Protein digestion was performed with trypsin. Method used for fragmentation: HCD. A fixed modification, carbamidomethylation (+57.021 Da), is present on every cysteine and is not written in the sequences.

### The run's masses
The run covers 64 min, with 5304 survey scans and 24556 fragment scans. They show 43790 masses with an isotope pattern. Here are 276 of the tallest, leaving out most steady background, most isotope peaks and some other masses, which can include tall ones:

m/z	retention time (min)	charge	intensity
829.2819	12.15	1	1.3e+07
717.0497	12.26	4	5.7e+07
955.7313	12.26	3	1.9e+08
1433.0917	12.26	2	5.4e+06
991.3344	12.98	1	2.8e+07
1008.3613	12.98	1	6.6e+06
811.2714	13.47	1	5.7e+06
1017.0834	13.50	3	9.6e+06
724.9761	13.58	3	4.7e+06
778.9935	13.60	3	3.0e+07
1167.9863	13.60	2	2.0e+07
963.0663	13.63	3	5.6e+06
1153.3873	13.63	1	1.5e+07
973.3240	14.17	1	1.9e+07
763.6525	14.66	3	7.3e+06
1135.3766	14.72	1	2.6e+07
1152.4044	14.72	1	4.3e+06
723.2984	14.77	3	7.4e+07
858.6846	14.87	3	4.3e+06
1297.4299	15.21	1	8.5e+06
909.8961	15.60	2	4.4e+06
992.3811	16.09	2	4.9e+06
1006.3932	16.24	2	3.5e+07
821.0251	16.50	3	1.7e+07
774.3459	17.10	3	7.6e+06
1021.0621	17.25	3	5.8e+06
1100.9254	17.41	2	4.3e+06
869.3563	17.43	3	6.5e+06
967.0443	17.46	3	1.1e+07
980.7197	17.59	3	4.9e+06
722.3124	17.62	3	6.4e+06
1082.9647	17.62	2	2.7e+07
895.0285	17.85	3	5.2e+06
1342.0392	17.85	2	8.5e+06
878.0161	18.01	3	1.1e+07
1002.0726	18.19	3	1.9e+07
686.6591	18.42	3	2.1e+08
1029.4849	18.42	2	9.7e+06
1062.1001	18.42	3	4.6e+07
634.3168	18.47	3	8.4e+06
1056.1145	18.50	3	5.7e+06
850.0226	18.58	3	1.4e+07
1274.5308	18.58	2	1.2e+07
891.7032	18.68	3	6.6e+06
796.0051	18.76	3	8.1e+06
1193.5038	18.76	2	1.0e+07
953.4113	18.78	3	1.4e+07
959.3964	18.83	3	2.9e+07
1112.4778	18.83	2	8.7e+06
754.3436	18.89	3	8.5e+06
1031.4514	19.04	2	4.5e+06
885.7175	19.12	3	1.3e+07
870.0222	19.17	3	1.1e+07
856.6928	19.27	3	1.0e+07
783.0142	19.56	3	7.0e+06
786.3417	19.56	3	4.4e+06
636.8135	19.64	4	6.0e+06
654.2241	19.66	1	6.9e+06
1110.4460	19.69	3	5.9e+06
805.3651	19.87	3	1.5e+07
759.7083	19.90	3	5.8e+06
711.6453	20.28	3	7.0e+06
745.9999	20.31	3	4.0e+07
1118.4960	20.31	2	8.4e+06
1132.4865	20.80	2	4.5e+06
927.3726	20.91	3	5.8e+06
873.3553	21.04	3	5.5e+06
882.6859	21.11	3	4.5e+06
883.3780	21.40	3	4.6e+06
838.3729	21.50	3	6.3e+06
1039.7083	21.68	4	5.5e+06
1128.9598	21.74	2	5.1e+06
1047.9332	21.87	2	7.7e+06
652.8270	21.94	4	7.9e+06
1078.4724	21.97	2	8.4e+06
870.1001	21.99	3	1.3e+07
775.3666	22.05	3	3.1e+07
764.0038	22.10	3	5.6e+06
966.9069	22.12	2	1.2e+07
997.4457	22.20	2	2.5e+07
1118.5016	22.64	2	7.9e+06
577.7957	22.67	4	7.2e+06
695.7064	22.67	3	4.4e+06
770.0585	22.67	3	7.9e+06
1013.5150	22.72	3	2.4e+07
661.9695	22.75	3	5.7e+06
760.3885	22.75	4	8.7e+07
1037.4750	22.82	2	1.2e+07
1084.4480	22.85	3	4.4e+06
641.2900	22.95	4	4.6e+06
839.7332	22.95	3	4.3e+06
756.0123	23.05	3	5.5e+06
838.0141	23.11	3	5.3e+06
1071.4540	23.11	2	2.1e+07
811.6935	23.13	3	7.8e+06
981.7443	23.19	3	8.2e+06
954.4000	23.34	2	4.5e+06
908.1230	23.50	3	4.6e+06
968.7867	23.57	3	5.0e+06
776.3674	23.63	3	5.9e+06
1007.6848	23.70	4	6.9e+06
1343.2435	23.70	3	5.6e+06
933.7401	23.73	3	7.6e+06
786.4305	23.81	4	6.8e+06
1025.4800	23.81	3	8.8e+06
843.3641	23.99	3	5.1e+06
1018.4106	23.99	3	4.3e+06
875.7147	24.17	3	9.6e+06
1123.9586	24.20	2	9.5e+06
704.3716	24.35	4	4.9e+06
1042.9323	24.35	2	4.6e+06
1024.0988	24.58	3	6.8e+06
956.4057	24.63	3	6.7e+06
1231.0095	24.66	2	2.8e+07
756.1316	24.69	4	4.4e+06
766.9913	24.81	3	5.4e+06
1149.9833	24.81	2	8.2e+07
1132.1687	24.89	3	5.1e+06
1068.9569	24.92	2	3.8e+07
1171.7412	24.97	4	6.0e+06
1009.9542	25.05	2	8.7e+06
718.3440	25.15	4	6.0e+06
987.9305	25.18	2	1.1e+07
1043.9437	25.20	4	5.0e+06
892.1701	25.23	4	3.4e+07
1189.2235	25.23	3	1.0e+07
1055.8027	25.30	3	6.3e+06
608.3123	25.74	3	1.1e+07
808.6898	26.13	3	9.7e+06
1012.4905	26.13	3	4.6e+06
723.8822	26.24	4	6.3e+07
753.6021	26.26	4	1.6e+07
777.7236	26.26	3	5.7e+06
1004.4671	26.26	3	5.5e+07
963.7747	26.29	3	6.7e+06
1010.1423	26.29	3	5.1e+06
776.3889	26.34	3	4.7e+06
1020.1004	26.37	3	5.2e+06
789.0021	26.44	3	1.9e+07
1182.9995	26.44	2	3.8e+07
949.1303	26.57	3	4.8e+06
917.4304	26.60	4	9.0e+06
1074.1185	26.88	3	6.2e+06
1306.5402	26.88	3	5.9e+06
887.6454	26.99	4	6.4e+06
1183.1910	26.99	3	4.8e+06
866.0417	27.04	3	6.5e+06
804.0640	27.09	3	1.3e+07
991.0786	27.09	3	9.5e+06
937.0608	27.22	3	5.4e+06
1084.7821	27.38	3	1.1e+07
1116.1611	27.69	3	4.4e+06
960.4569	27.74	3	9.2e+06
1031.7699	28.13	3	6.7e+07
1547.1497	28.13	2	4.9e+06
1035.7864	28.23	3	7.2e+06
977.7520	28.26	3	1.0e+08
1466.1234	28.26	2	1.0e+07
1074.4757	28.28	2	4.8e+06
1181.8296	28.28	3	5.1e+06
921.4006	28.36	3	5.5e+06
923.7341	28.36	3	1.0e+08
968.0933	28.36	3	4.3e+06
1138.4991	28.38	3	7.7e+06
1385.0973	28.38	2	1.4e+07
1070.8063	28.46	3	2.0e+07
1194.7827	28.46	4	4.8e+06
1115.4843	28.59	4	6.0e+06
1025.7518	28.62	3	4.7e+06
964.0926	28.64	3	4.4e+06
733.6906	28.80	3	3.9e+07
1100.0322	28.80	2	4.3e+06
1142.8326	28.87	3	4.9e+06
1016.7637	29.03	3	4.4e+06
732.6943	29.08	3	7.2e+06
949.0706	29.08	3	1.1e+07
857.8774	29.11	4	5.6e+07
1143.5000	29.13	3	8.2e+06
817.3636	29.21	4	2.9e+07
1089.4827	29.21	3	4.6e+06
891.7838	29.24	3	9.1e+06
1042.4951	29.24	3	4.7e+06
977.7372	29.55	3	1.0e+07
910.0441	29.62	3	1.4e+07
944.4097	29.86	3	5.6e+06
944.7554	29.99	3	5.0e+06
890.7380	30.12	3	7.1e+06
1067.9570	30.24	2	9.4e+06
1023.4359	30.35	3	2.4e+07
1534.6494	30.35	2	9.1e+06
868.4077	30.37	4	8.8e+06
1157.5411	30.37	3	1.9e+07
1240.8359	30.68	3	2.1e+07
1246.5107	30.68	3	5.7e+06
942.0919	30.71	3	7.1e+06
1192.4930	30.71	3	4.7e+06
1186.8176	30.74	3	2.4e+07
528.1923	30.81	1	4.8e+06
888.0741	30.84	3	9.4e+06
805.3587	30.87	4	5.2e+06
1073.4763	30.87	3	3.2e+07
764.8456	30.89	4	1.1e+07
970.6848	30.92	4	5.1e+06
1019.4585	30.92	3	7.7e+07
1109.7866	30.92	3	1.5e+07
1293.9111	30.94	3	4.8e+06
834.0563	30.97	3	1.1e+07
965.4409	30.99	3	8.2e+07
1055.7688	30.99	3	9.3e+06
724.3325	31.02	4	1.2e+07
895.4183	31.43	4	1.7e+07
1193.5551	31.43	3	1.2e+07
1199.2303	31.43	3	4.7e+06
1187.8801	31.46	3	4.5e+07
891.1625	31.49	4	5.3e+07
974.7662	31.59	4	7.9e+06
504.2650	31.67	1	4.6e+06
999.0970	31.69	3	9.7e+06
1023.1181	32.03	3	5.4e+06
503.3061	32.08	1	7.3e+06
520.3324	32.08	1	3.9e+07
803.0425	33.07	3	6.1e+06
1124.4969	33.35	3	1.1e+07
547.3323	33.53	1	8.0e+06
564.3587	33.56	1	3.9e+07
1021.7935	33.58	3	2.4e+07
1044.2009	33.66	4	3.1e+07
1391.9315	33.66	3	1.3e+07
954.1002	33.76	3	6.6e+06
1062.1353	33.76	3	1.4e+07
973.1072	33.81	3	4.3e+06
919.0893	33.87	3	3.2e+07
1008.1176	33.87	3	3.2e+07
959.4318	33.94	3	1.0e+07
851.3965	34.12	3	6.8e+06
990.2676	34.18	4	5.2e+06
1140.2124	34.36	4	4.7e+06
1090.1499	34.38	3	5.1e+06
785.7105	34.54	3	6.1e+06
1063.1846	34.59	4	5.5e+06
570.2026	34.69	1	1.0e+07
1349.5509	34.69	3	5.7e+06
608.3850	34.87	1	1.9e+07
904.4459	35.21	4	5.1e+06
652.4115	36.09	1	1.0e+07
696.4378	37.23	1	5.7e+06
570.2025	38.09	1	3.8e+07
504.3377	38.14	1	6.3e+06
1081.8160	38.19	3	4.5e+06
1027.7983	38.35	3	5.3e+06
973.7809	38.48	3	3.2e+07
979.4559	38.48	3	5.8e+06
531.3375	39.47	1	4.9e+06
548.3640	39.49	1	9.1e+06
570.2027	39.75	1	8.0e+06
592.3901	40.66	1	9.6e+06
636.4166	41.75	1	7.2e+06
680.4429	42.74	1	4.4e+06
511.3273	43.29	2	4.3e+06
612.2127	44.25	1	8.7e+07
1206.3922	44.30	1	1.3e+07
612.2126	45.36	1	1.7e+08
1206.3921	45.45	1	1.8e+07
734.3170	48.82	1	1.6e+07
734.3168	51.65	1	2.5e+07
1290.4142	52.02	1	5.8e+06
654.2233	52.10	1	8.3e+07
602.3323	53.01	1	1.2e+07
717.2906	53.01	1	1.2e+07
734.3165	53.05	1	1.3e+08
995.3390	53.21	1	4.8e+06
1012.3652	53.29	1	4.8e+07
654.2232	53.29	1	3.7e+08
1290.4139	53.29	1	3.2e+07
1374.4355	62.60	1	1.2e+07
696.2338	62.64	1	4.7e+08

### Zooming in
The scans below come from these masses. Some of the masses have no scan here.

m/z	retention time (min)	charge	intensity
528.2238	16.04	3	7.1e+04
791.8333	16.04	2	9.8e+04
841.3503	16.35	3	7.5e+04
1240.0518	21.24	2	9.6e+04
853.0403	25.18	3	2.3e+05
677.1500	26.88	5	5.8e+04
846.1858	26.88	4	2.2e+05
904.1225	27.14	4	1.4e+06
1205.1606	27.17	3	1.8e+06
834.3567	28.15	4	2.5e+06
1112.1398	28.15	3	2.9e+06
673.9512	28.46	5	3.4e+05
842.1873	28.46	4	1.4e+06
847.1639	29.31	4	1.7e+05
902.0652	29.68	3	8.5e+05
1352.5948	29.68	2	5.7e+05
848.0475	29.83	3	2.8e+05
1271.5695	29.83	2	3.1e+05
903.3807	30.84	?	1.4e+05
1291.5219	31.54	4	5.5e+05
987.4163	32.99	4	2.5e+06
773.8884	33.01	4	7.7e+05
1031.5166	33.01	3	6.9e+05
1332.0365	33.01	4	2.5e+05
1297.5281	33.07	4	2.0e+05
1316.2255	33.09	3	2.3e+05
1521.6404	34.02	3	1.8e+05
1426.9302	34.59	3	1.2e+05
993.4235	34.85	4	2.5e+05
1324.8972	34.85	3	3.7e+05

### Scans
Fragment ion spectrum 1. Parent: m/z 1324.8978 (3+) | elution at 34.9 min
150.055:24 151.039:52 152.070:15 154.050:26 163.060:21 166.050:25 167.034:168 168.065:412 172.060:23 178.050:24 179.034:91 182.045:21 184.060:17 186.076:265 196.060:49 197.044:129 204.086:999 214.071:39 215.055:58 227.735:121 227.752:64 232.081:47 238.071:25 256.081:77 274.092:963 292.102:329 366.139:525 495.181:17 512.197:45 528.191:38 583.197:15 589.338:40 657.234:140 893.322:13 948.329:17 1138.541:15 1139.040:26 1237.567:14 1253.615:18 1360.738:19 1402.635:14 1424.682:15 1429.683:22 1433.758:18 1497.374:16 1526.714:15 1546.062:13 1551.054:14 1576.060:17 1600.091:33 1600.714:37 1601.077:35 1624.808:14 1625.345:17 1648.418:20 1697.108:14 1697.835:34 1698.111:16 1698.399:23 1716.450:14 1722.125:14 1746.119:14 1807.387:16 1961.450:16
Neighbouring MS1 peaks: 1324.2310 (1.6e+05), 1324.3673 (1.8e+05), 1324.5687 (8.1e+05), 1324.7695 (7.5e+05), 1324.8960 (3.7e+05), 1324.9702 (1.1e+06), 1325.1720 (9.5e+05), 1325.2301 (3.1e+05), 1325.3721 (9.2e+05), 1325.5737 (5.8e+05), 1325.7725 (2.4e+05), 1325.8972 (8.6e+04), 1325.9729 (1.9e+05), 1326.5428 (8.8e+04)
Peptide: unidentified

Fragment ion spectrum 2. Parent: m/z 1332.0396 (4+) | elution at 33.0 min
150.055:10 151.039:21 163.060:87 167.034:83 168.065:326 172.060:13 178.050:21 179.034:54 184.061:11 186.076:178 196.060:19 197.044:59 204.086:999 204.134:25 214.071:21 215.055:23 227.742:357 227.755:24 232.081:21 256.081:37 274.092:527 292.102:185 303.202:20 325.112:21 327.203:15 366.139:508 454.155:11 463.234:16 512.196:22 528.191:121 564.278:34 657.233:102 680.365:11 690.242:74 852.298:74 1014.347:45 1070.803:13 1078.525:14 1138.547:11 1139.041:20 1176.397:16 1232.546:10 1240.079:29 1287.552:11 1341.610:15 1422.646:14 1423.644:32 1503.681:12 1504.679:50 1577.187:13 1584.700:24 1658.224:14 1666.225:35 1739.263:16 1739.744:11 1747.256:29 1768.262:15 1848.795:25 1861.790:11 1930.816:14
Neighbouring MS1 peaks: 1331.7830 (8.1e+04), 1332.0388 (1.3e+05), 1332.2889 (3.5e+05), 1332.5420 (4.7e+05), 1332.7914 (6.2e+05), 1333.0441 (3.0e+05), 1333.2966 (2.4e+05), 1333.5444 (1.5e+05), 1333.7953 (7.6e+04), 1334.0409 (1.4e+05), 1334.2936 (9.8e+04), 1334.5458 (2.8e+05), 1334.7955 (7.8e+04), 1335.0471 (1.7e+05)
Peptide: no confident match

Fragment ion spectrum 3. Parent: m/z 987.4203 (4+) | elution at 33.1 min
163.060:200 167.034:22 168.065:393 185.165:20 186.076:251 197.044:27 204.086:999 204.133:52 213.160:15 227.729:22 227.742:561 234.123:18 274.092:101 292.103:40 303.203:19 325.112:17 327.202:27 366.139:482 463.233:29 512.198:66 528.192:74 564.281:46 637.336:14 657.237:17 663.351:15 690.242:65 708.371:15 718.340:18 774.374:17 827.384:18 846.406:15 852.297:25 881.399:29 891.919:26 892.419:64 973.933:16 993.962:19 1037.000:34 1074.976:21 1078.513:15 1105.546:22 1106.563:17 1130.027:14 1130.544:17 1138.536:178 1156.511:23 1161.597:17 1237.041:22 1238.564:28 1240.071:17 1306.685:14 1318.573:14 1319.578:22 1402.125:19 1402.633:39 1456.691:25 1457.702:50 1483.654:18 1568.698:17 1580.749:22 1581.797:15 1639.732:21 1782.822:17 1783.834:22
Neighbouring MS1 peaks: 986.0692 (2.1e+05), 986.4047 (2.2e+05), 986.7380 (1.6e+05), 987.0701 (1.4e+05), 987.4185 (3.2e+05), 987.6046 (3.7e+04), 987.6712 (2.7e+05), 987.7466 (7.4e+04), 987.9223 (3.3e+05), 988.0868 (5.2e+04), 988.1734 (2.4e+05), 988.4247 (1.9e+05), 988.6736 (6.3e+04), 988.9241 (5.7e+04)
Peptide: VINFYAGANQSMNVTCVGK plus an N-glycan near 1874 Da; its composition is open, high
Fragment assignments:
168.065 HexNAc-2H2O
185.165 a2
186.076 HexNAc-H2O
204.086 HexNAc
204.133 y2
213.160 b2
303.203 y3
327.202 b3
366.139 HexHexNAc
463.233 y4
512.198 HexHexNAcFuc
528.192 Hex2HexNAc
564.281 y5
637.336 b5
663.351 y6
708.371 b6
1037.000 Y0++
1138.536 Y1++
1240.071 Y2++
1402.125 Y4++
1402.633 Y4++ isotope

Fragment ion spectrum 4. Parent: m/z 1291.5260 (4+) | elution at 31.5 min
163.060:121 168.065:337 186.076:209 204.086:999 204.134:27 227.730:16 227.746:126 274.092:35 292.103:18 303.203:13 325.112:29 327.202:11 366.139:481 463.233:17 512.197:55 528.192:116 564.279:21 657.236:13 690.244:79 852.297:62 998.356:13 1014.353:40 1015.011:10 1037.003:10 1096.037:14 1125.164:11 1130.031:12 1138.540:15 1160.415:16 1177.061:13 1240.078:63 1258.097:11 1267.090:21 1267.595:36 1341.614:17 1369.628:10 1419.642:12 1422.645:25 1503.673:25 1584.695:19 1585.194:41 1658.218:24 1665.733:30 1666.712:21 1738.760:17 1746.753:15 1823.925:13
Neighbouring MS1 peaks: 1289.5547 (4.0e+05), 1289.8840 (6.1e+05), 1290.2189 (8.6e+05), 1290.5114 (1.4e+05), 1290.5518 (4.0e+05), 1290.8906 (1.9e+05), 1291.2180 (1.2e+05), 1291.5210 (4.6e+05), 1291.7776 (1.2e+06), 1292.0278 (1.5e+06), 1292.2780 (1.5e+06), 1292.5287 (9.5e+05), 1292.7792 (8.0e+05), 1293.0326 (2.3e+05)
Peptide: VINFYAGANQSMNVTCVGK carrying about 3090 Da of N-glycan of unsettled composition, high
Fragment assignments:
168.065 HexNAc-2H2O
186.076 HexNAc-H2O
204.086 HexNAc
204.134 y2
274.092 NeuAc-H2O
292.103 NeuAc
303.203 y3
327.202 b3
366.139 HexHexNAc
463.233 y4
512.197 HexHexNAcFuc
528.192 Hex2HexNAc
564.279 y5
657.236 HexHexNAcNeuAc
1037.003 Y0++
1138.540 Y1++
1240.078 Y2++
1419.642 y14-NH3

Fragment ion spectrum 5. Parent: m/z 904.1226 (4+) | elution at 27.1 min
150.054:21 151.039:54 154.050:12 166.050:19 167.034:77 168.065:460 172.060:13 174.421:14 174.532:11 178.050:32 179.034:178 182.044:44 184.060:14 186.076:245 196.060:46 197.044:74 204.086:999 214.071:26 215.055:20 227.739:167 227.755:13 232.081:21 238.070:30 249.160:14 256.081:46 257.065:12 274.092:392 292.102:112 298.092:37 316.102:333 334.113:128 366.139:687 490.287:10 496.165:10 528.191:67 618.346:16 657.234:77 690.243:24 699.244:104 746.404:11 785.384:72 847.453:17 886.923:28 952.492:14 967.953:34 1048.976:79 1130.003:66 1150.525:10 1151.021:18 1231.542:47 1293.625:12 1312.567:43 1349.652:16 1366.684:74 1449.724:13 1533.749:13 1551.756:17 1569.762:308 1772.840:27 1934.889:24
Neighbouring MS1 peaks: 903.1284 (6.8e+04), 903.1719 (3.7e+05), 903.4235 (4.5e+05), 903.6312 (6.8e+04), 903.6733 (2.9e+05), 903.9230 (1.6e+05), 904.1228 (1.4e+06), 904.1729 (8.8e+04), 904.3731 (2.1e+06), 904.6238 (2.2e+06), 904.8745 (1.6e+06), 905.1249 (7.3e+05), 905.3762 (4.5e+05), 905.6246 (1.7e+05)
Peptide: YLN(HexNAc5Hex4NeuAc2)ETQQLTEK picked at isotope +1, high
Fragment assignments:
168.065 HexNAc-2H2O
186.076 HexNAc-H2O
204.086 HexNAc
249.160 a2
274.092 NeuAc-H2O
292.102 NeuAc
366.139 HexHexNAc
490.287 y4
528.191 Hex2HexNAc
618.346 y5
657.234 HexHexNAcNeuAc
746.404 y6
785.384 Y1++
847.453 y7
886.923 Y2++
967.953 Y3++
1048.976 Y4++
1130.003 Y5++
1366.684 Y0
1569.762 Y1
1772.840 Y2
1934.889 Y3

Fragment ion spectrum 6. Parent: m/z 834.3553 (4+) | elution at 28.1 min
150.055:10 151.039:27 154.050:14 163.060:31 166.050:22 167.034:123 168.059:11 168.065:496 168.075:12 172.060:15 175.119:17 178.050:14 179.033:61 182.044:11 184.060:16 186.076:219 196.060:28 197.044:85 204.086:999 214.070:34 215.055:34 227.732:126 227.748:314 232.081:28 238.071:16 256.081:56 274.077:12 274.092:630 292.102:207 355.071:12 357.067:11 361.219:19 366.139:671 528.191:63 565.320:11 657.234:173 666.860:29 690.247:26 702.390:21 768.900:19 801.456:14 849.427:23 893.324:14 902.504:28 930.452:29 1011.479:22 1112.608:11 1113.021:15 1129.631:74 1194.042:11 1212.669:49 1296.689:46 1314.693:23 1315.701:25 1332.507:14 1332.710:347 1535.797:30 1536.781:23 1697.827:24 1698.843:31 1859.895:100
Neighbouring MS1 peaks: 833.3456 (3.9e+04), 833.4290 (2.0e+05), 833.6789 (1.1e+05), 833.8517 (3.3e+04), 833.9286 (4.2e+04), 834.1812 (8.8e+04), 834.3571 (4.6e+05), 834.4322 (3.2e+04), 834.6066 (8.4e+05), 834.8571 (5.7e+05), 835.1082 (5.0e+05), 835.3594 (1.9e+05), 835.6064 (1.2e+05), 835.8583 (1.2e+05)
Peptide: N(HexNAc4Hex5NeuAc2)LTVQVNSVR, high
Fragment assignments:
168.065 HexNAc-2H2O
175.119 y1
186.076 HexNAc-H2O
204.086 HexNAc
274.092 NeuAc-H2O
292.102 NeuAc
361.219 y3
366.139 HexHexNAc
528.191 Hex2HexNAc
565.320 Y0++
657.234 HexHexNAcNeuAc
666.860 Y1++
702.390 y6
801.456 y7
849.427 Y3++
902.504 y8
930.452 Y4++
1011.479 Y5++
1129.631 Y0
1332.710 Y1
1535.797 Y2
1697.827 Y3
1698.843 Y3 isotope
1859.895 Y4

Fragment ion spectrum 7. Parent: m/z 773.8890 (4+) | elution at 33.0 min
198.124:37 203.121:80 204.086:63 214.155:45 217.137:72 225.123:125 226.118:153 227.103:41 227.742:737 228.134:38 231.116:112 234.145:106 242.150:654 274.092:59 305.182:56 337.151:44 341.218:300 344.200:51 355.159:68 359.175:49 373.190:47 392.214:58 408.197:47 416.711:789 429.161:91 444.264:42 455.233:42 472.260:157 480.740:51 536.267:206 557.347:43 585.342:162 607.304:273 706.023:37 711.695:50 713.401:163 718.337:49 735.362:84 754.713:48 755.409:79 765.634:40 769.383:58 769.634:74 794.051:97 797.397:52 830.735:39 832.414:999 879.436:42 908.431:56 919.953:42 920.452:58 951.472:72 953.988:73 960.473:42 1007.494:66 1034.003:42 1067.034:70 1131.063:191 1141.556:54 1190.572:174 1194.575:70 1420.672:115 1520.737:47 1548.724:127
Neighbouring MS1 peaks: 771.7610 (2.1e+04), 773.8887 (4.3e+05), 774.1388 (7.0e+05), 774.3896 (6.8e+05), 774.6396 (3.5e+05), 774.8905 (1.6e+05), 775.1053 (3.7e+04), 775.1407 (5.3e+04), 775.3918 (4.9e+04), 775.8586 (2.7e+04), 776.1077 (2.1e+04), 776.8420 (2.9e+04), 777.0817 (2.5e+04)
Peptide: LQVMIQPSEDIVRPENGPEQPQAGSSASK, very high
Fragment assignments:
198.124 int(QP-CO)
203.121 int(VM-CO)
214.155 a2
225.123 b2-NH3
226.118 int(QP)
227.103 int(PE)
228.134 int(QV)
231.116 int(VM)
234.145 y2
242.150 b2
305.182 y3
337.151 int(PEQ-H2O)
341.218 b3
344.200 int(VMI)
355.159 int(PEQ)
359.175 y8-H2O++
373.190 int(MIQ)
392.214 y4
408.197 y9-NH3++
416.711 y9++
429.161 int(PSED)
444.264 a4
455.233 b4-NH3
472.260 b4
480.740 y10++
536.267 y6
557.347 a5
585.342 b5
607.304 y7
713.401 b6
718.337 y8-NH3
735.362 y8
755.409 b13++
769.383 precursor-H2O++++
769.634 precursor-NH3++++
794.051 y23+++
832.414 y9
919.953 y18++
920.452 y18++ isotope
953.988 b17++
960.473 y10
1034.003 y20++
1067.034 b19++
1131.063 b20++
1141.556 b10
1190.572 y23++

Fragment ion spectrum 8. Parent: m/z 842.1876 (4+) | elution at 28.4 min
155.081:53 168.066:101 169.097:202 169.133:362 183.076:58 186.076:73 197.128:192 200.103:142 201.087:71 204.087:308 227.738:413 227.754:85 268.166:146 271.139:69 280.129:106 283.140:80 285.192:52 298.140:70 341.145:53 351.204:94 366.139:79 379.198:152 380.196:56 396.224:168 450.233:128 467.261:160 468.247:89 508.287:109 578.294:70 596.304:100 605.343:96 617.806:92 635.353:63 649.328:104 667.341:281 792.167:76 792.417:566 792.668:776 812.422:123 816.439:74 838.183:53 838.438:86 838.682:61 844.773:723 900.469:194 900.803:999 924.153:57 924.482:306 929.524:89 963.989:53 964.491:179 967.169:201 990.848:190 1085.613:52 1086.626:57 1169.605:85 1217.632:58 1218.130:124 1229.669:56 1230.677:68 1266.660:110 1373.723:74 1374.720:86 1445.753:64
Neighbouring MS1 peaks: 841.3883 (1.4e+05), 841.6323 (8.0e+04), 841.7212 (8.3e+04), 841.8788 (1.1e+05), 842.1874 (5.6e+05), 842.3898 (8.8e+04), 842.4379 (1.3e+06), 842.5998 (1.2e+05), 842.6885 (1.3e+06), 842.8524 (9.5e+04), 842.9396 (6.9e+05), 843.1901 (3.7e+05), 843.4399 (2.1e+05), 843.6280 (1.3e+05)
Peptide: EAPVAQAPAPPPGQKPAGDAAAGSGSGVLGRPVMEK, high
Fragment assignments:
183.076 b2-H2O
200.103 int(AAG)
201.087 b2
268.166 int(APV)
271.139 int(AQA)
280.129 b3-H2O
283.140 int(PGQ)
298.140 b3
341.145 int(PAGD)
379.198 b4-H2O
380.196 int(PPGQ)
396.224 int(PVAQ)
450.233 b5-H2O
467.261 int(PVAQA)
468.247 b5
508.287 int(PPGQK)
578.294 b6-H2O
596.304 b6
605.343 int(PPPGQK)
649.328 b7-H2O
667.341 b7
792.167 y34++++
816.439 y7
900.469 y29+++
924.153 y30+++
929.524 y8
963.989 y21++
1085.613 y10
1217.632 y26++
1218.130 y26++ isotope
1229.669 y12
1230.677 y12 isotope
1373.723 y14
1374.720 y14 isotope

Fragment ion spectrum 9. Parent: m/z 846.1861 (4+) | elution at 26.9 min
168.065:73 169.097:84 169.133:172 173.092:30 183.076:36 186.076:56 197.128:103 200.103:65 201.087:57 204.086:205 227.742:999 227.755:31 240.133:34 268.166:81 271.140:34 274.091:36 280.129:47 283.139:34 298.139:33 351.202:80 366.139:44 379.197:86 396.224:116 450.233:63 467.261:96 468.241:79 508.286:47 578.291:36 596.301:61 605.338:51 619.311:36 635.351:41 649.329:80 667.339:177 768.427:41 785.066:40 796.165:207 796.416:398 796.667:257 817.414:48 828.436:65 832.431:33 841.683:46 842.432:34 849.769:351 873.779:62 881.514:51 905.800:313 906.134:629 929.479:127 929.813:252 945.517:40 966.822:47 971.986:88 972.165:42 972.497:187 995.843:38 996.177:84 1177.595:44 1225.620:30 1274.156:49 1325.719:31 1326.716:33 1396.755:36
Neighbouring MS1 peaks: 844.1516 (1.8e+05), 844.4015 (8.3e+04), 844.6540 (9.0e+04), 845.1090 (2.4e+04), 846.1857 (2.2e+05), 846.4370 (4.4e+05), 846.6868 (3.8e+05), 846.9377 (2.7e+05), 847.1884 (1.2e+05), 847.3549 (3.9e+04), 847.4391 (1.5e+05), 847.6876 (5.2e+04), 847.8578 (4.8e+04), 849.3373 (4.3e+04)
Relative to scan 8, this peptide measures about 15.99 Da heavier. The peaks in common include that scan's b2, b3, b5, b6 and b7. Moved by the same mass, divided by the ion's charge: scan 8's y7 to 832.431, y8 to 945.517, y21++ to 971.986, y26++ to 1225.620, y29+++ to 905.800.
Peptide: EAPVAQAPAPPPGQKPAGDAAAGSGSGVLGRPVM(ox)EK, high
Fragment assignments:
173.092 a2
183.076 b2-H2O
200.103 int(AAG)
201.087 b2
240.133 int(APA)
268.166 int(APV)
271.140 int(AQA)
280.129 b3-H2O
283.139 int(PGQ)
298.139 b3
379.197 b4-H2O
396.224 int(PVAQ)
450.233 b5-H2O
467.261 int(PVAQA)
468.241 b5
508.286 int(PPGQK)
578.291 b6-H2O
596.301 b6
605.338 int(PPPGQK)
619.311 y5
649.329 b7-H2O
667.339 b7
785.066 y25+++
796.165 y34++++
796.416 y34++++ isotope
796.667 y34++++ 2nd isotope
817.414 y26+++
832.431 y7
841.683 precursor-H2O++++
849.769 y27+++
881.514 y8-CH4SO
905.800 y29+++
906.134 y29+++ isotope
929.479 y30+++
929.813 y30+++ isotope
945.517 y8
971.986 y21++
972.165 y31+++
995.843 y32+++
996.177 y32+++ isotope
1225.620 y26++
1274.156 y27++
1325.719 y14-CH4SO
1326.716 y14-CH4SO isotope
1396.755 y15-CH4SO

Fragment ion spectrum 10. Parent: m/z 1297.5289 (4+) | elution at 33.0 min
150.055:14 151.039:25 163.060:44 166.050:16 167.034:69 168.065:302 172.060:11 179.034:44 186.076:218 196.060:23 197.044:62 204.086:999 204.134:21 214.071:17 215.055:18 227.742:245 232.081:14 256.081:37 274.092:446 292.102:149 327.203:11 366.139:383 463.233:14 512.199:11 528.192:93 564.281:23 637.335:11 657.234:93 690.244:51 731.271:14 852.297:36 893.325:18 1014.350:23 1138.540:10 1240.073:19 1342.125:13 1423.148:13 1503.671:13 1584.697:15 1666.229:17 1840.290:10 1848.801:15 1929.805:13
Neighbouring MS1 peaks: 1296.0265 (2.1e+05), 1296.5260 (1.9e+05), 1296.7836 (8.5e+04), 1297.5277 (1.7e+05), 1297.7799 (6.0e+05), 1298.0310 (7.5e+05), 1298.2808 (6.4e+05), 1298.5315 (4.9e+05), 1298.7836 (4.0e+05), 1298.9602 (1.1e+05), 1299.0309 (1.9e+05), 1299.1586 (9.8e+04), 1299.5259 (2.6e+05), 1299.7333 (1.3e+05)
Peptide: VINFYAGANQSMNVTCVGK and an N-glycan of composition HexNAc6Hex9Fuc1NeuAc1 (+3114.105 Da), position not fixed by the fragments, high
Fragment assignments:
168.065 HexNAc-2H2O
186.076 HexNAc-H2O
204.086 HexNAc
204.134 y2
274.092 NeuAc-H2O
292.102 NeuAc
327.203 b3
366.139 HexHexNAc
463.233 y4
512.199 HexHexNAcFuc
528.192 Hex2HexNAc
564.281 y5
637.335 b5
657.234 HexHexNAcNeuAc
1138.540 Y1++
1240.073 Y2++

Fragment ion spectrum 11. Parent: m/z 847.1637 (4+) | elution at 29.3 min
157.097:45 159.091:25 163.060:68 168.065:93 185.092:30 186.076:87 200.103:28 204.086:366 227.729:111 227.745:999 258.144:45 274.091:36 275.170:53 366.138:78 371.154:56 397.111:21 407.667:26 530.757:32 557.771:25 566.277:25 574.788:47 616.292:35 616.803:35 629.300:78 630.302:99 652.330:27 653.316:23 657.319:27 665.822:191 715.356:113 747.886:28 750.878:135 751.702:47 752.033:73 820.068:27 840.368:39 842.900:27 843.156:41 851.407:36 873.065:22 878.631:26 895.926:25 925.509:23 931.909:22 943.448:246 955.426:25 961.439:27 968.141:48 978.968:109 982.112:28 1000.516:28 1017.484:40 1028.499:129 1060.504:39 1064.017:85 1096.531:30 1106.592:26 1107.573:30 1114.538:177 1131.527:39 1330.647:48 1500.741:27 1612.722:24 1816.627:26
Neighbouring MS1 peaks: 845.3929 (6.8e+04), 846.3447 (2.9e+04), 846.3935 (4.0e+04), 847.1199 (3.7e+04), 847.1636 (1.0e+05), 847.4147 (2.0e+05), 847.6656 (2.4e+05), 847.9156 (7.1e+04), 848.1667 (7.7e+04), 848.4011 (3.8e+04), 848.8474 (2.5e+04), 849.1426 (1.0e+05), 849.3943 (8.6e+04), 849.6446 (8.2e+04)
Peptide: VGSSM(ox)RPSLEAQAVAPSGEWSKPPSGSAVEDQK, high
Fragment assignments:
157.097 b2
159.091 imm(W)
185.092 int(PS)
200.103 int(AQ)
258.144 y2-NH3
275.170 y2
371.154 int(PSGE)
530.757 b10++
557.771 y11++
566.277 b11++
616.292 b6-H2O
629.300 y18+++
630.302 b12++
665.822 b13++
715.356 b14++
750.878 b15++
842.900 precursor-NH3++++
843.156 precursor-NH3++++ isotope
851.407 y16++
943.448 y18++
978.968 y19++
1017.484 y10
1028.499 y20++
1060.504 b10
1064.017 y21++
1096.531 y11-H2O
1114.538 y11
1330.647 b13
1500.741 b15

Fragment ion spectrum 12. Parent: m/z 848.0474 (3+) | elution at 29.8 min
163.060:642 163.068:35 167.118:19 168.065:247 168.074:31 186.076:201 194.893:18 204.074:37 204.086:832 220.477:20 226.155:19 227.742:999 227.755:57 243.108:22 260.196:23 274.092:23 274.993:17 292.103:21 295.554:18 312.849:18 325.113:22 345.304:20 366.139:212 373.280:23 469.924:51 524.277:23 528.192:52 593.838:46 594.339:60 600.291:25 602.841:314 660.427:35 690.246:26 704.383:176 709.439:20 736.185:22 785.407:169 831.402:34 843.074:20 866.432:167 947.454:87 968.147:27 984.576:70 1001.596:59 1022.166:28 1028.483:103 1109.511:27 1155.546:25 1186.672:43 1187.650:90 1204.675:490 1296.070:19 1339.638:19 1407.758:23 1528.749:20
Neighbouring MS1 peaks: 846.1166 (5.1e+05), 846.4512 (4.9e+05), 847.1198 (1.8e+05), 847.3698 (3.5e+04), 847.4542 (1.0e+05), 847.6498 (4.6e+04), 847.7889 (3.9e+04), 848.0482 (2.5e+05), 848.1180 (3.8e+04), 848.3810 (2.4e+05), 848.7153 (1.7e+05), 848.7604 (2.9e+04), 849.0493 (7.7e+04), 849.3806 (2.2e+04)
Peptide: QNVSLSILK, glycosylated (about 1541 Da of glycan, composition uncertain), high
Fragment assignments:
168.065 HexNAc-2H2O
186.076 HexNAc-H2O
204.086 HexNAc
243.108 b2
260.196 y2
366.139 HexHexNAc
373.280 y3
469.924 Y2+++
524.277 b5-H2O
528.192 Hex2HexNAc
602.841 Y1++
660.427 y6
704.383 Y2++
785.407 Y3++
866.432 Y4++
947.454 Y5++
1001.596 Y0
1204.675 Y1
1407.758 Y2

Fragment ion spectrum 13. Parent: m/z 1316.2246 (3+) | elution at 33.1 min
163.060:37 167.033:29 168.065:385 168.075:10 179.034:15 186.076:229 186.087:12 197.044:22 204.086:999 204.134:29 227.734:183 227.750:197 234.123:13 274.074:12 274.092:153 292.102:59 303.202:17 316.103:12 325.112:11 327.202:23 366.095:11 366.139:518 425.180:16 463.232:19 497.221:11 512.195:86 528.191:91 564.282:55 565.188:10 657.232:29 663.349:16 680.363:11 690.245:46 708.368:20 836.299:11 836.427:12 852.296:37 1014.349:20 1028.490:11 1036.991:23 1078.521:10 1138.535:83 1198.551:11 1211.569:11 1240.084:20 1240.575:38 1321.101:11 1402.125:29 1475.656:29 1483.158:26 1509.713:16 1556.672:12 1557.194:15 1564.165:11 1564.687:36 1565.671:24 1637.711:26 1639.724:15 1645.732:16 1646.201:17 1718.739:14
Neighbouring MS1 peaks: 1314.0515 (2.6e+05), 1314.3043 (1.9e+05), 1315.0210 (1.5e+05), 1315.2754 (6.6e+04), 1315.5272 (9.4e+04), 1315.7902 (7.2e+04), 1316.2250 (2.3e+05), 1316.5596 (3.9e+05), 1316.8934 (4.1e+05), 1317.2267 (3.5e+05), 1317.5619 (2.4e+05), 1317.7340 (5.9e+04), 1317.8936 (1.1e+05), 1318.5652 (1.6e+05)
Peptide: VINFYAGANQSMNVTCVGK carrying about 1874 Da of N-glycan of unsettled composition, high
Fragment assignments:
168.065 HexNAc-2H2O
186.076 HexNAc-H2O
186.087 int(AN)
204.086 HexNAc
204.134 y2
303.202 y3
327.202 b3
366.139 HexHexNAc
425.180 int(NFY)
463.232 y4
512.195 HexHexNAcFuc
528.191 Hex2HexNAc
564.282 y5
663.349 y6
708.368 b6
836.427 b8
1036.991 Y0++
1078.521 b10
1138.535 Y1++
1211.569 Y1+Fuc++
1240.084 Y2++
1240.575 Y2++ isotope
1321.101 Y3++
1402.125 Y4++
1483.158 Y5++
1509.713 b14

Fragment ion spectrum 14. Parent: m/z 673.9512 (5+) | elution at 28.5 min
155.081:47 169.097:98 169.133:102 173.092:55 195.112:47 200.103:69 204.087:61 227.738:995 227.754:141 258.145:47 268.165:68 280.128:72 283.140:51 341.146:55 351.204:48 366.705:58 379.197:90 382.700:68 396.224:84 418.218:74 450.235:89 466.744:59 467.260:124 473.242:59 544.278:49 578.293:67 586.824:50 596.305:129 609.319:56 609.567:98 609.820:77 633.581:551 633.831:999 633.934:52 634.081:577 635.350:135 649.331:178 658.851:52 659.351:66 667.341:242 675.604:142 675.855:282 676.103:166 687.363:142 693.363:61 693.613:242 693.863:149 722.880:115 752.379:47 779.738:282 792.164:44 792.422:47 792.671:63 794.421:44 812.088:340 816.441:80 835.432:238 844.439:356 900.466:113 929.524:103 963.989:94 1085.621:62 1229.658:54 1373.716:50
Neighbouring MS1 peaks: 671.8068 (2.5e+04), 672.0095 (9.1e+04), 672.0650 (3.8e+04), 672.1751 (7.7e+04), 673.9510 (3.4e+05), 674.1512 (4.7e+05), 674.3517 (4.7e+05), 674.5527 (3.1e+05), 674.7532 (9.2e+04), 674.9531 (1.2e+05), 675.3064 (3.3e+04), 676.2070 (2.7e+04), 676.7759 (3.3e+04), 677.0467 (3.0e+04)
The same neutral mass as scan 8, at another charge and at about the same time. Recurring here: scan 8's b7, y7, y8, y10, y12, y14, y21++ and y29+++.
Peptide: EAPVAQAPAPPPGQKPAGDAAAGSGSGVLGRPVMEK, high
Fragment assignments:
173.092 a2
200.103 int(AAG)
258.145 y2-H2O
268.165 int(APV)
280.128 b3-H2O
283.140 int(PGQ)
341.146 int(PAGD)
379.197 b4-H2O
396.224 int(PVAQ)
450.235 b5-H2O
467.260 int(PVAQA)
578.293 b6-H2O
586.824 y11++
596.305 b6
633.934 y34^5
649.331 b7-H2O
658.851 y13++
659.351 y13++ isotope
667.341 b7
687.363 y14++
722.880 y15++
779.738 y25+++
812.088 y26+++
816.441 y7
835.432 b9
844.439 y27+++
900.466 y29+++
929.524 y8
963.989 y21++
1085.621 y10
1229.658 y12
1373.716 y14

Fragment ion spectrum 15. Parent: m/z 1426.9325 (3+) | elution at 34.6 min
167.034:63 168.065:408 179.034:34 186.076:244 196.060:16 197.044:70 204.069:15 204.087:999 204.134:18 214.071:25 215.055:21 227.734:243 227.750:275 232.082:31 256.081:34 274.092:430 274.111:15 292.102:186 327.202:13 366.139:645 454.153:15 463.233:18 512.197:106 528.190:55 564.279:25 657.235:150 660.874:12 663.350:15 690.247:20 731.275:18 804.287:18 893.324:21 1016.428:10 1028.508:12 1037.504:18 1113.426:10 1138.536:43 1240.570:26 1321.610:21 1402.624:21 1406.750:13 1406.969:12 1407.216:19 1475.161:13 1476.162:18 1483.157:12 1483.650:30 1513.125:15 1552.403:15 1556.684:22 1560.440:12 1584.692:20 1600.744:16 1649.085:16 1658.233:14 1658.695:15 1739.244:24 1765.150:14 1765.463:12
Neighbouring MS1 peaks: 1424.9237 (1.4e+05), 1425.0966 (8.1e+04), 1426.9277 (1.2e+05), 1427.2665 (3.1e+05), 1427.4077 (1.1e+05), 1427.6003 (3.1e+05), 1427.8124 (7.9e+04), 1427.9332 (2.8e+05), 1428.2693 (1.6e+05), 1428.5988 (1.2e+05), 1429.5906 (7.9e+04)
Peptide: VINFYAGANQSMNVTCVGK, glycosylated (about 2206 Da of glycan, composition uncertain), high
Fragment assignments:
168.065 HexNAc-2H2O
186.076 HexNAc-H2O
204.087 HexNAc
204.134 y2
274.092 NeuAc-H2O
292.102 NeuAc
327.202 b3
366.139 HexHexNAc
463.233 y4
512.197 HexHexNAcFuc
528.190 Hex2HexNAc
564.279 y5
657.235 HexHexNAcNeuAc
663.350 y6
1138.536 Y1++
1483.157 Y5++
1483.650 Y5++ isotope

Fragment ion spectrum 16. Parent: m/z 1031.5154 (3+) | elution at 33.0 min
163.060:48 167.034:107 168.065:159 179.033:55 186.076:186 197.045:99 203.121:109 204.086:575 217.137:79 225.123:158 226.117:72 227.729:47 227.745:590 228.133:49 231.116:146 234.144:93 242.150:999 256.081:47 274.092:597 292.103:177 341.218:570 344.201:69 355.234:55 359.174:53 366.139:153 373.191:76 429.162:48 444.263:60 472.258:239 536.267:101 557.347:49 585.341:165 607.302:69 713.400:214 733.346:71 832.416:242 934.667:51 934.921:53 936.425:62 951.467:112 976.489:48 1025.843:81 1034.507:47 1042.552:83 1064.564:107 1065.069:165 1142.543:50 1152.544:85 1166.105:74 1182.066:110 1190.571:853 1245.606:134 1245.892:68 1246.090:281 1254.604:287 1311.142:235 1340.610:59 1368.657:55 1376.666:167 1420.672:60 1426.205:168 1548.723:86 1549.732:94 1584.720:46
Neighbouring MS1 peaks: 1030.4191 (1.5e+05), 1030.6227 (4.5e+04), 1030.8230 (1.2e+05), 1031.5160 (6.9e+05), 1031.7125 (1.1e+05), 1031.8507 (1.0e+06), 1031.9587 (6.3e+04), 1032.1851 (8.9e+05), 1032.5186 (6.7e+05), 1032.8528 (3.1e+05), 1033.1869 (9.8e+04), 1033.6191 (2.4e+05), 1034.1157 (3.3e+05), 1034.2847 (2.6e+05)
The same neutral mass as scan 7, in a different charge state and at about the same time. Recurring here: scan 7's b4, b5, b6, y2, y6, y7, y9 and y23++.
Peptide: LQVMIQPSEDIVRPENGPEQPQAGSSASK, high
Fragment assignments:
203.121 int(VM-CO)
225.123 b2-NH3
226.117 int(QP)
228.133 int(QV)
231.116 int(VM)
234.144 y2
242.150 b2
341.218 b3
344.201 int(VMI)
359.174 int(QVM)
373.191 int(MIQ)
429.162 int(PSED)
444.263 a4
472.258 b4
536.267 y6
557.347 a5
585.341 b5
607.302 y7
713.400 b6
832.416 y9
976.489 y19++
1025.843 precursor-NH3+++
1182.066 y23-NH3++
1190.571 y23++
1245.606 y24-H2O++
1246.090 y24-NH3++
1254.604 y24++
1311.142 y25++
1340.610 y14-NH3
1376.666 y26++
1426.205 y27++

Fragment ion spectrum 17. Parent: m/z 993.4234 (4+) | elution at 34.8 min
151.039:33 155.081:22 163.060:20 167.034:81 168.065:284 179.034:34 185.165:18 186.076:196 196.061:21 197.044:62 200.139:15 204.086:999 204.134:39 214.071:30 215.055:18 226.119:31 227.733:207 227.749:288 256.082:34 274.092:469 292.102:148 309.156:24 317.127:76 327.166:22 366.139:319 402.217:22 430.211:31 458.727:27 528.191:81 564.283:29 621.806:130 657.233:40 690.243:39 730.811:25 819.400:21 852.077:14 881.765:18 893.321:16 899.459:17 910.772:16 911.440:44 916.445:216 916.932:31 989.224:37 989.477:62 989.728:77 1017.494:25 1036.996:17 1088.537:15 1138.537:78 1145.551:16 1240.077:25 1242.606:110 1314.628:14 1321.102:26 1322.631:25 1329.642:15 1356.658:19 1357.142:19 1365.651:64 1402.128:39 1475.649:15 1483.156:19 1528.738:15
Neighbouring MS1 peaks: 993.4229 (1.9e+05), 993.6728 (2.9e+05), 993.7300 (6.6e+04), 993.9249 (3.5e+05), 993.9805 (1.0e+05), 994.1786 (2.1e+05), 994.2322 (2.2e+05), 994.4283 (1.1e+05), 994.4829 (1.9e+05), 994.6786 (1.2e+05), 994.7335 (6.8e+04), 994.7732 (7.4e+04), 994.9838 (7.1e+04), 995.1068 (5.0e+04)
Peptide: not identified

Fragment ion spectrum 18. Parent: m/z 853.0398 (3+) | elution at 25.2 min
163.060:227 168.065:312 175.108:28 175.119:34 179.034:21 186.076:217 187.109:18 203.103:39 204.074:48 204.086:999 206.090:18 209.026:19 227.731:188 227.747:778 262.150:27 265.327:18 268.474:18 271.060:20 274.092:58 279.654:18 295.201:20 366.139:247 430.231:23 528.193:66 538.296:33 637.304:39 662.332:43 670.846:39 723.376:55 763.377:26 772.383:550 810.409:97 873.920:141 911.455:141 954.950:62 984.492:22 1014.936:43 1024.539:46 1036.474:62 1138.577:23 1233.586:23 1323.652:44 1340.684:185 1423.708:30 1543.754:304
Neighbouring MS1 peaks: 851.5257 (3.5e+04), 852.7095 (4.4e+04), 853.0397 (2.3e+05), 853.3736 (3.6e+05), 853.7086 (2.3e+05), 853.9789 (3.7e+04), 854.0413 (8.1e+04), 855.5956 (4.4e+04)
Peptide: TTN(HexNAc2Hex5)LTSGQYLSR, high
Fragment assignments:
168.065 HexNAc-2H2O
175.108 a2
175.119 y1
186.076 HexNAc-H2O
203.103 b2
204.086 HexNAc
262.150 y2
366.139 HexHexNAc
430.231 b4
528.193 Hex2HexNAc
538.296 y4
670.846 Y0++
723.376 y6
772.383 Y1++
810.409 y7
873.920 Y2++
911.455 y8
954.950 Y3++
1024.539 y9
1138.577 y10
1340.684 Y0
1543.754 Y1

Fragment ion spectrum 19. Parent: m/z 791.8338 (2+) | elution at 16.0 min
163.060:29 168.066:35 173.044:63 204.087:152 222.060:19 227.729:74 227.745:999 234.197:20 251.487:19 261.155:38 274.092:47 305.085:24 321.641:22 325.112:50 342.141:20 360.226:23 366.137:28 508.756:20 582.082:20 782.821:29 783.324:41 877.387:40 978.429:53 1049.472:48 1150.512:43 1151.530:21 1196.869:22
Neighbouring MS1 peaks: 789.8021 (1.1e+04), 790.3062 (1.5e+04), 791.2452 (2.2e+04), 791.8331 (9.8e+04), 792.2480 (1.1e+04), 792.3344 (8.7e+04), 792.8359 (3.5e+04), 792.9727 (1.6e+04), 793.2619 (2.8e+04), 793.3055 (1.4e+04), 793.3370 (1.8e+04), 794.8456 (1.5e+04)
Peptide: TGNCTATDQNCVNK, high
Fragment assignments:
261.155 y2
360.226 y3
782.821 precursor-H2O++
783.324 precursor-NH3++
877.387 y7
978.429 y8
1049.472 y9
1150.512 y10

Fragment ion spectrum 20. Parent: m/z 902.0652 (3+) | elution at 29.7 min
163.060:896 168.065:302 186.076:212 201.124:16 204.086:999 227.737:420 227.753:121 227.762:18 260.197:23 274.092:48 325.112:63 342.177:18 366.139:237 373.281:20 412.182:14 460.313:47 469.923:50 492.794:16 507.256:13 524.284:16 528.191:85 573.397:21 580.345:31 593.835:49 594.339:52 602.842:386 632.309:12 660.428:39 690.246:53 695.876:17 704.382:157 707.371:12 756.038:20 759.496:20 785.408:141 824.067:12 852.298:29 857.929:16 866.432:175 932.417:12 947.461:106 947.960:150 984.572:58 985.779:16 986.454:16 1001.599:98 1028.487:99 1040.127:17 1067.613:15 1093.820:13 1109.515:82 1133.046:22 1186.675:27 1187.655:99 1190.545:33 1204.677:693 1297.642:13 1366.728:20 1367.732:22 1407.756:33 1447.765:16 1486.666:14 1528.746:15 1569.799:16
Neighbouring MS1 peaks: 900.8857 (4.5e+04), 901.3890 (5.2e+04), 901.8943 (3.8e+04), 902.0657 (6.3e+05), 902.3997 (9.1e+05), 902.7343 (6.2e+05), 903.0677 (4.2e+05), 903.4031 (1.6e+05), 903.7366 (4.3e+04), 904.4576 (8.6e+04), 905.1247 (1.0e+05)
Peptide: QNVSLSILK, glycosylated (about 1703 Da of glycan, composition uncertain), high
Fragment assignments:
168.065 HexNAc-2H2O
186.076 HexNAc-H2O
201.124 int(SL)
204.086 HexNAc
260.197 y2
342.177 b3
366.139 HexHexNAc
373.281 y3
412.182 b4-NH3
460.313 y4
469.923 Y2+++
524.284 b5-H2O
528.191 Hex2HexNAc
573.397 y5
602.842 Y1++
660.428 y6
704.382 Y2++
759.496 y7
785.408 Y3++
866.432 Y4++
947.461 Y5++
947.960 Y5++ isotope
1001.599 Y0
1204.677 Y1
1407.756 Y2
1569.799 Y3

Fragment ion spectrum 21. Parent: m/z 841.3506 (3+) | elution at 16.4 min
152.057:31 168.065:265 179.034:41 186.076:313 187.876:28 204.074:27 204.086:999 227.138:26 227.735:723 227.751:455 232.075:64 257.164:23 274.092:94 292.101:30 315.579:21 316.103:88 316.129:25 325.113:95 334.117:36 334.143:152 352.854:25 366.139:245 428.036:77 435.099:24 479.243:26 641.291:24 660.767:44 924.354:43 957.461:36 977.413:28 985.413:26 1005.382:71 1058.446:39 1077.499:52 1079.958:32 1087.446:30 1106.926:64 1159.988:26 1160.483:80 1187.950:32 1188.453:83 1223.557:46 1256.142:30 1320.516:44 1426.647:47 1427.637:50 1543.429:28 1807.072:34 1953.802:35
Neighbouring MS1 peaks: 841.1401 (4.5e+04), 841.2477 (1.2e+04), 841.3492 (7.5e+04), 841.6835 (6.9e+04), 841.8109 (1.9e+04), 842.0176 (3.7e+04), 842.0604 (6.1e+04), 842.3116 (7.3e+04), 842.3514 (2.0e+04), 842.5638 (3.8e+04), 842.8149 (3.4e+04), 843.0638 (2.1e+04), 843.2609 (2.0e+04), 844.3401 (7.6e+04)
Peptide: no confident match

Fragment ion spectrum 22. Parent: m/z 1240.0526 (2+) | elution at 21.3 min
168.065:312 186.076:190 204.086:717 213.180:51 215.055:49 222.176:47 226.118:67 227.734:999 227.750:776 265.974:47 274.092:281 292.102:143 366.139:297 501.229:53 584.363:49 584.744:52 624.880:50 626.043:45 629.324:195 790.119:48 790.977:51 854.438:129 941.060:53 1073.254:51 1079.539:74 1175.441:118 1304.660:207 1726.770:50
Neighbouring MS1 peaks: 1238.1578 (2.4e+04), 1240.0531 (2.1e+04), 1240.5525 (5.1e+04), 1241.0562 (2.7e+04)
Peptide: DGGGENTDTEAQPQPQPQPPSSNK, low
Fragment assignments:
629.324 y6
854.438 y8
1079.539 y10
1175.441 b12
1304.660 y12

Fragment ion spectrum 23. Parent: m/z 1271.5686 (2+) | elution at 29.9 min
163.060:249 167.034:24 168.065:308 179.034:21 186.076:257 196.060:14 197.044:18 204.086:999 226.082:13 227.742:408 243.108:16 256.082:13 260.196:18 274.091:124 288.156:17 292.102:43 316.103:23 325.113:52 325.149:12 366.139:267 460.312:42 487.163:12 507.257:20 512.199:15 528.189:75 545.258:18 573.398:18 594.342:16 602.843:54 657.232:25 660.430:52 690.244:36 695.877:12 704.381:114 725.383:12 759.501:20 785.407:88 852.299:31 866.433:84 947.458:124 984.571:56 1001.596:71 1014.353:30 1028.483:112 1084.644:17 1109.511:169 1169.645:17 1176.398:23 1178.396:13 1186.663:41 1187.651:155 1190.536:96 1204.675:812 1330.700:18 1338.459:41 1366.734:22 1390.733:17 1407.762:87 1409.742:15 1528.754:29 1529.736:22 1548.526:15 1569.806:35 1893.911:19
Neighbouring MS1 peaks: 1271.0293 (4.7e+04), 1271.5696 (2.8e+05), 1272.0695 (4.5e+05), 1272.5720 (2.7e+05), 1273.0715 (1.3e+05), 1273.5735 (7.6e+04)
Peptide: QNVSLSILK plus an N-glycan near 1541 Da; its composition is open, high
Fragment assignments:
168.065 HexNAc-2H2O
186.076 HexNAc-H2O
204.086 HexNAc
226.082 b2-NH3
243.108 b2
260.196 y2
288.156 int(SLS)
325.149 b3-NH3
366.139 HexHexNAc
460.312 y4
528.189 Hex2HexNAc
573.398 y5
602.843 Y1++
660.430 y6
704.381 Y2++
725.383 b7-NH3
759.501 y7
785.407 Y3++
866.433 Y4++
947.458 Y5++
1001.596 Y0
1204.675 Y1
1407.762 Y2
1569.806 Y3
1893.911 Y5

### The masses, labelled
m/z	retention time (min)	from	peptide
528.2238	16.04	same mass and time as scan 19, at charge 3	TGNCTATDQNCVNK
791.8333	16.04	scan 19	TGNCTATDQNCVNK
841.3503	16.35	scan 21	unlabelled
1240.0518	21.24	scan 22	DGGGENTDTEAQPQPQPQPPSSNK (uncertain)
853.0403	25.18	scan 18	TTN(HexNAc2Hex5)LTSGQYLSR
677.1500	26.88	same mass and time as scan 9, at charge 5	EAPVAQAPAPPPGQKPAGDAAAGSGSGVLGRPVM(ox)EK
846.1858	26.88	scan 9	EAPVAQAPAPPPGQKPAGDAAAGSGSGVLGRPVM(ox)EK
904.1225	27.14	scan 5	YLN(HexNAc5Hex4NeuAc2)ETQQLTEK picked at isotope +1
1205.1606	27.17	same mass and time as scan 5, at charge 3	YLN(HexNAc5Hex4NeuAc2)ETQQLTEK picked at isotope +1
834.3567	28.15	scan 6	N(HexNAc4Hex5NeuAc2)LTVQVNSVR
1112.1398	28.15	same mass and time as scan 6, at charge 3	N(HexNAc4Hex5NeuAc2)LTVQVNSVR
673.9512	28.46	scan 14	EAPVAQAPAPPPGQKPAGDAAAGSGSGVLGRPVMEK
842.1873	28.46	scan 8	EAPVAQAPAPPPGQKPAGDAAAGSGSGVLGRPVMEK
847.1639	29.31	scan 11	VGSSM(ox)RPSLEAQAVAPSGEWSKPPSGSAVEDQK
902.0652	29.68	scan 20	QNVSLSILK plus an N-glycan near 1703 Da; its composition is open
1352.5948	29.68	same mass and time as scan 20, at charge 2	QNVSLSILK with an N-glycan of about 1703 Da, composition not settled
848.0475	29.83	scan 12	QNVSLSILK carrying about 1541 Da of N-glycan of unsettled composition
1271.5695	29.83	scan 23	QNVSLSILK plus an N-glycan near 1541 Da; its composition is open
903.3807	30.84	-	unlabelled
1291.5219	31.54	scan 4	VINFYAGANQSMNVTCVGK carrying about 3090 Da of N-glycan of unsettled composition
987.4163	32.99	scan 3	VINFYAGANQSMNVTCVGK plus an N-glycan near 1874 Da; its composition is open
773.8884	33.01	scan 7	LQVMIQPSEDIVRPENGPEQPQAGSSASK
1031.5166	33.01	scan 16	LQVMIQPSEDIVRPENGPEQPQAGSSASK
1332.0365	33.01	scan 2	unlabelled
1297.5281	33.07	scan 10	VINFYAGANQSMNVTCVGK with an N-glycan of composition HexNAc6Hex9Fuc1NeuAc1 (+3114.105 Da) (unlocalised)
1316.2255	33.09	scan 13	VINFYAGANQSMNVTCVGK carrying about 1874 Da of N-glycan of unsettled composition
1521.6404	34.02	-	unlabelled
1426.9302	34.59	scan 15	VINFYAGANQSMNVTCVGK plus an N-glycan near 2206 Da; its composition is open
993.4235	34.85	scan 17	unlabelled
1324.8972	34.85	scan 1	unlabelled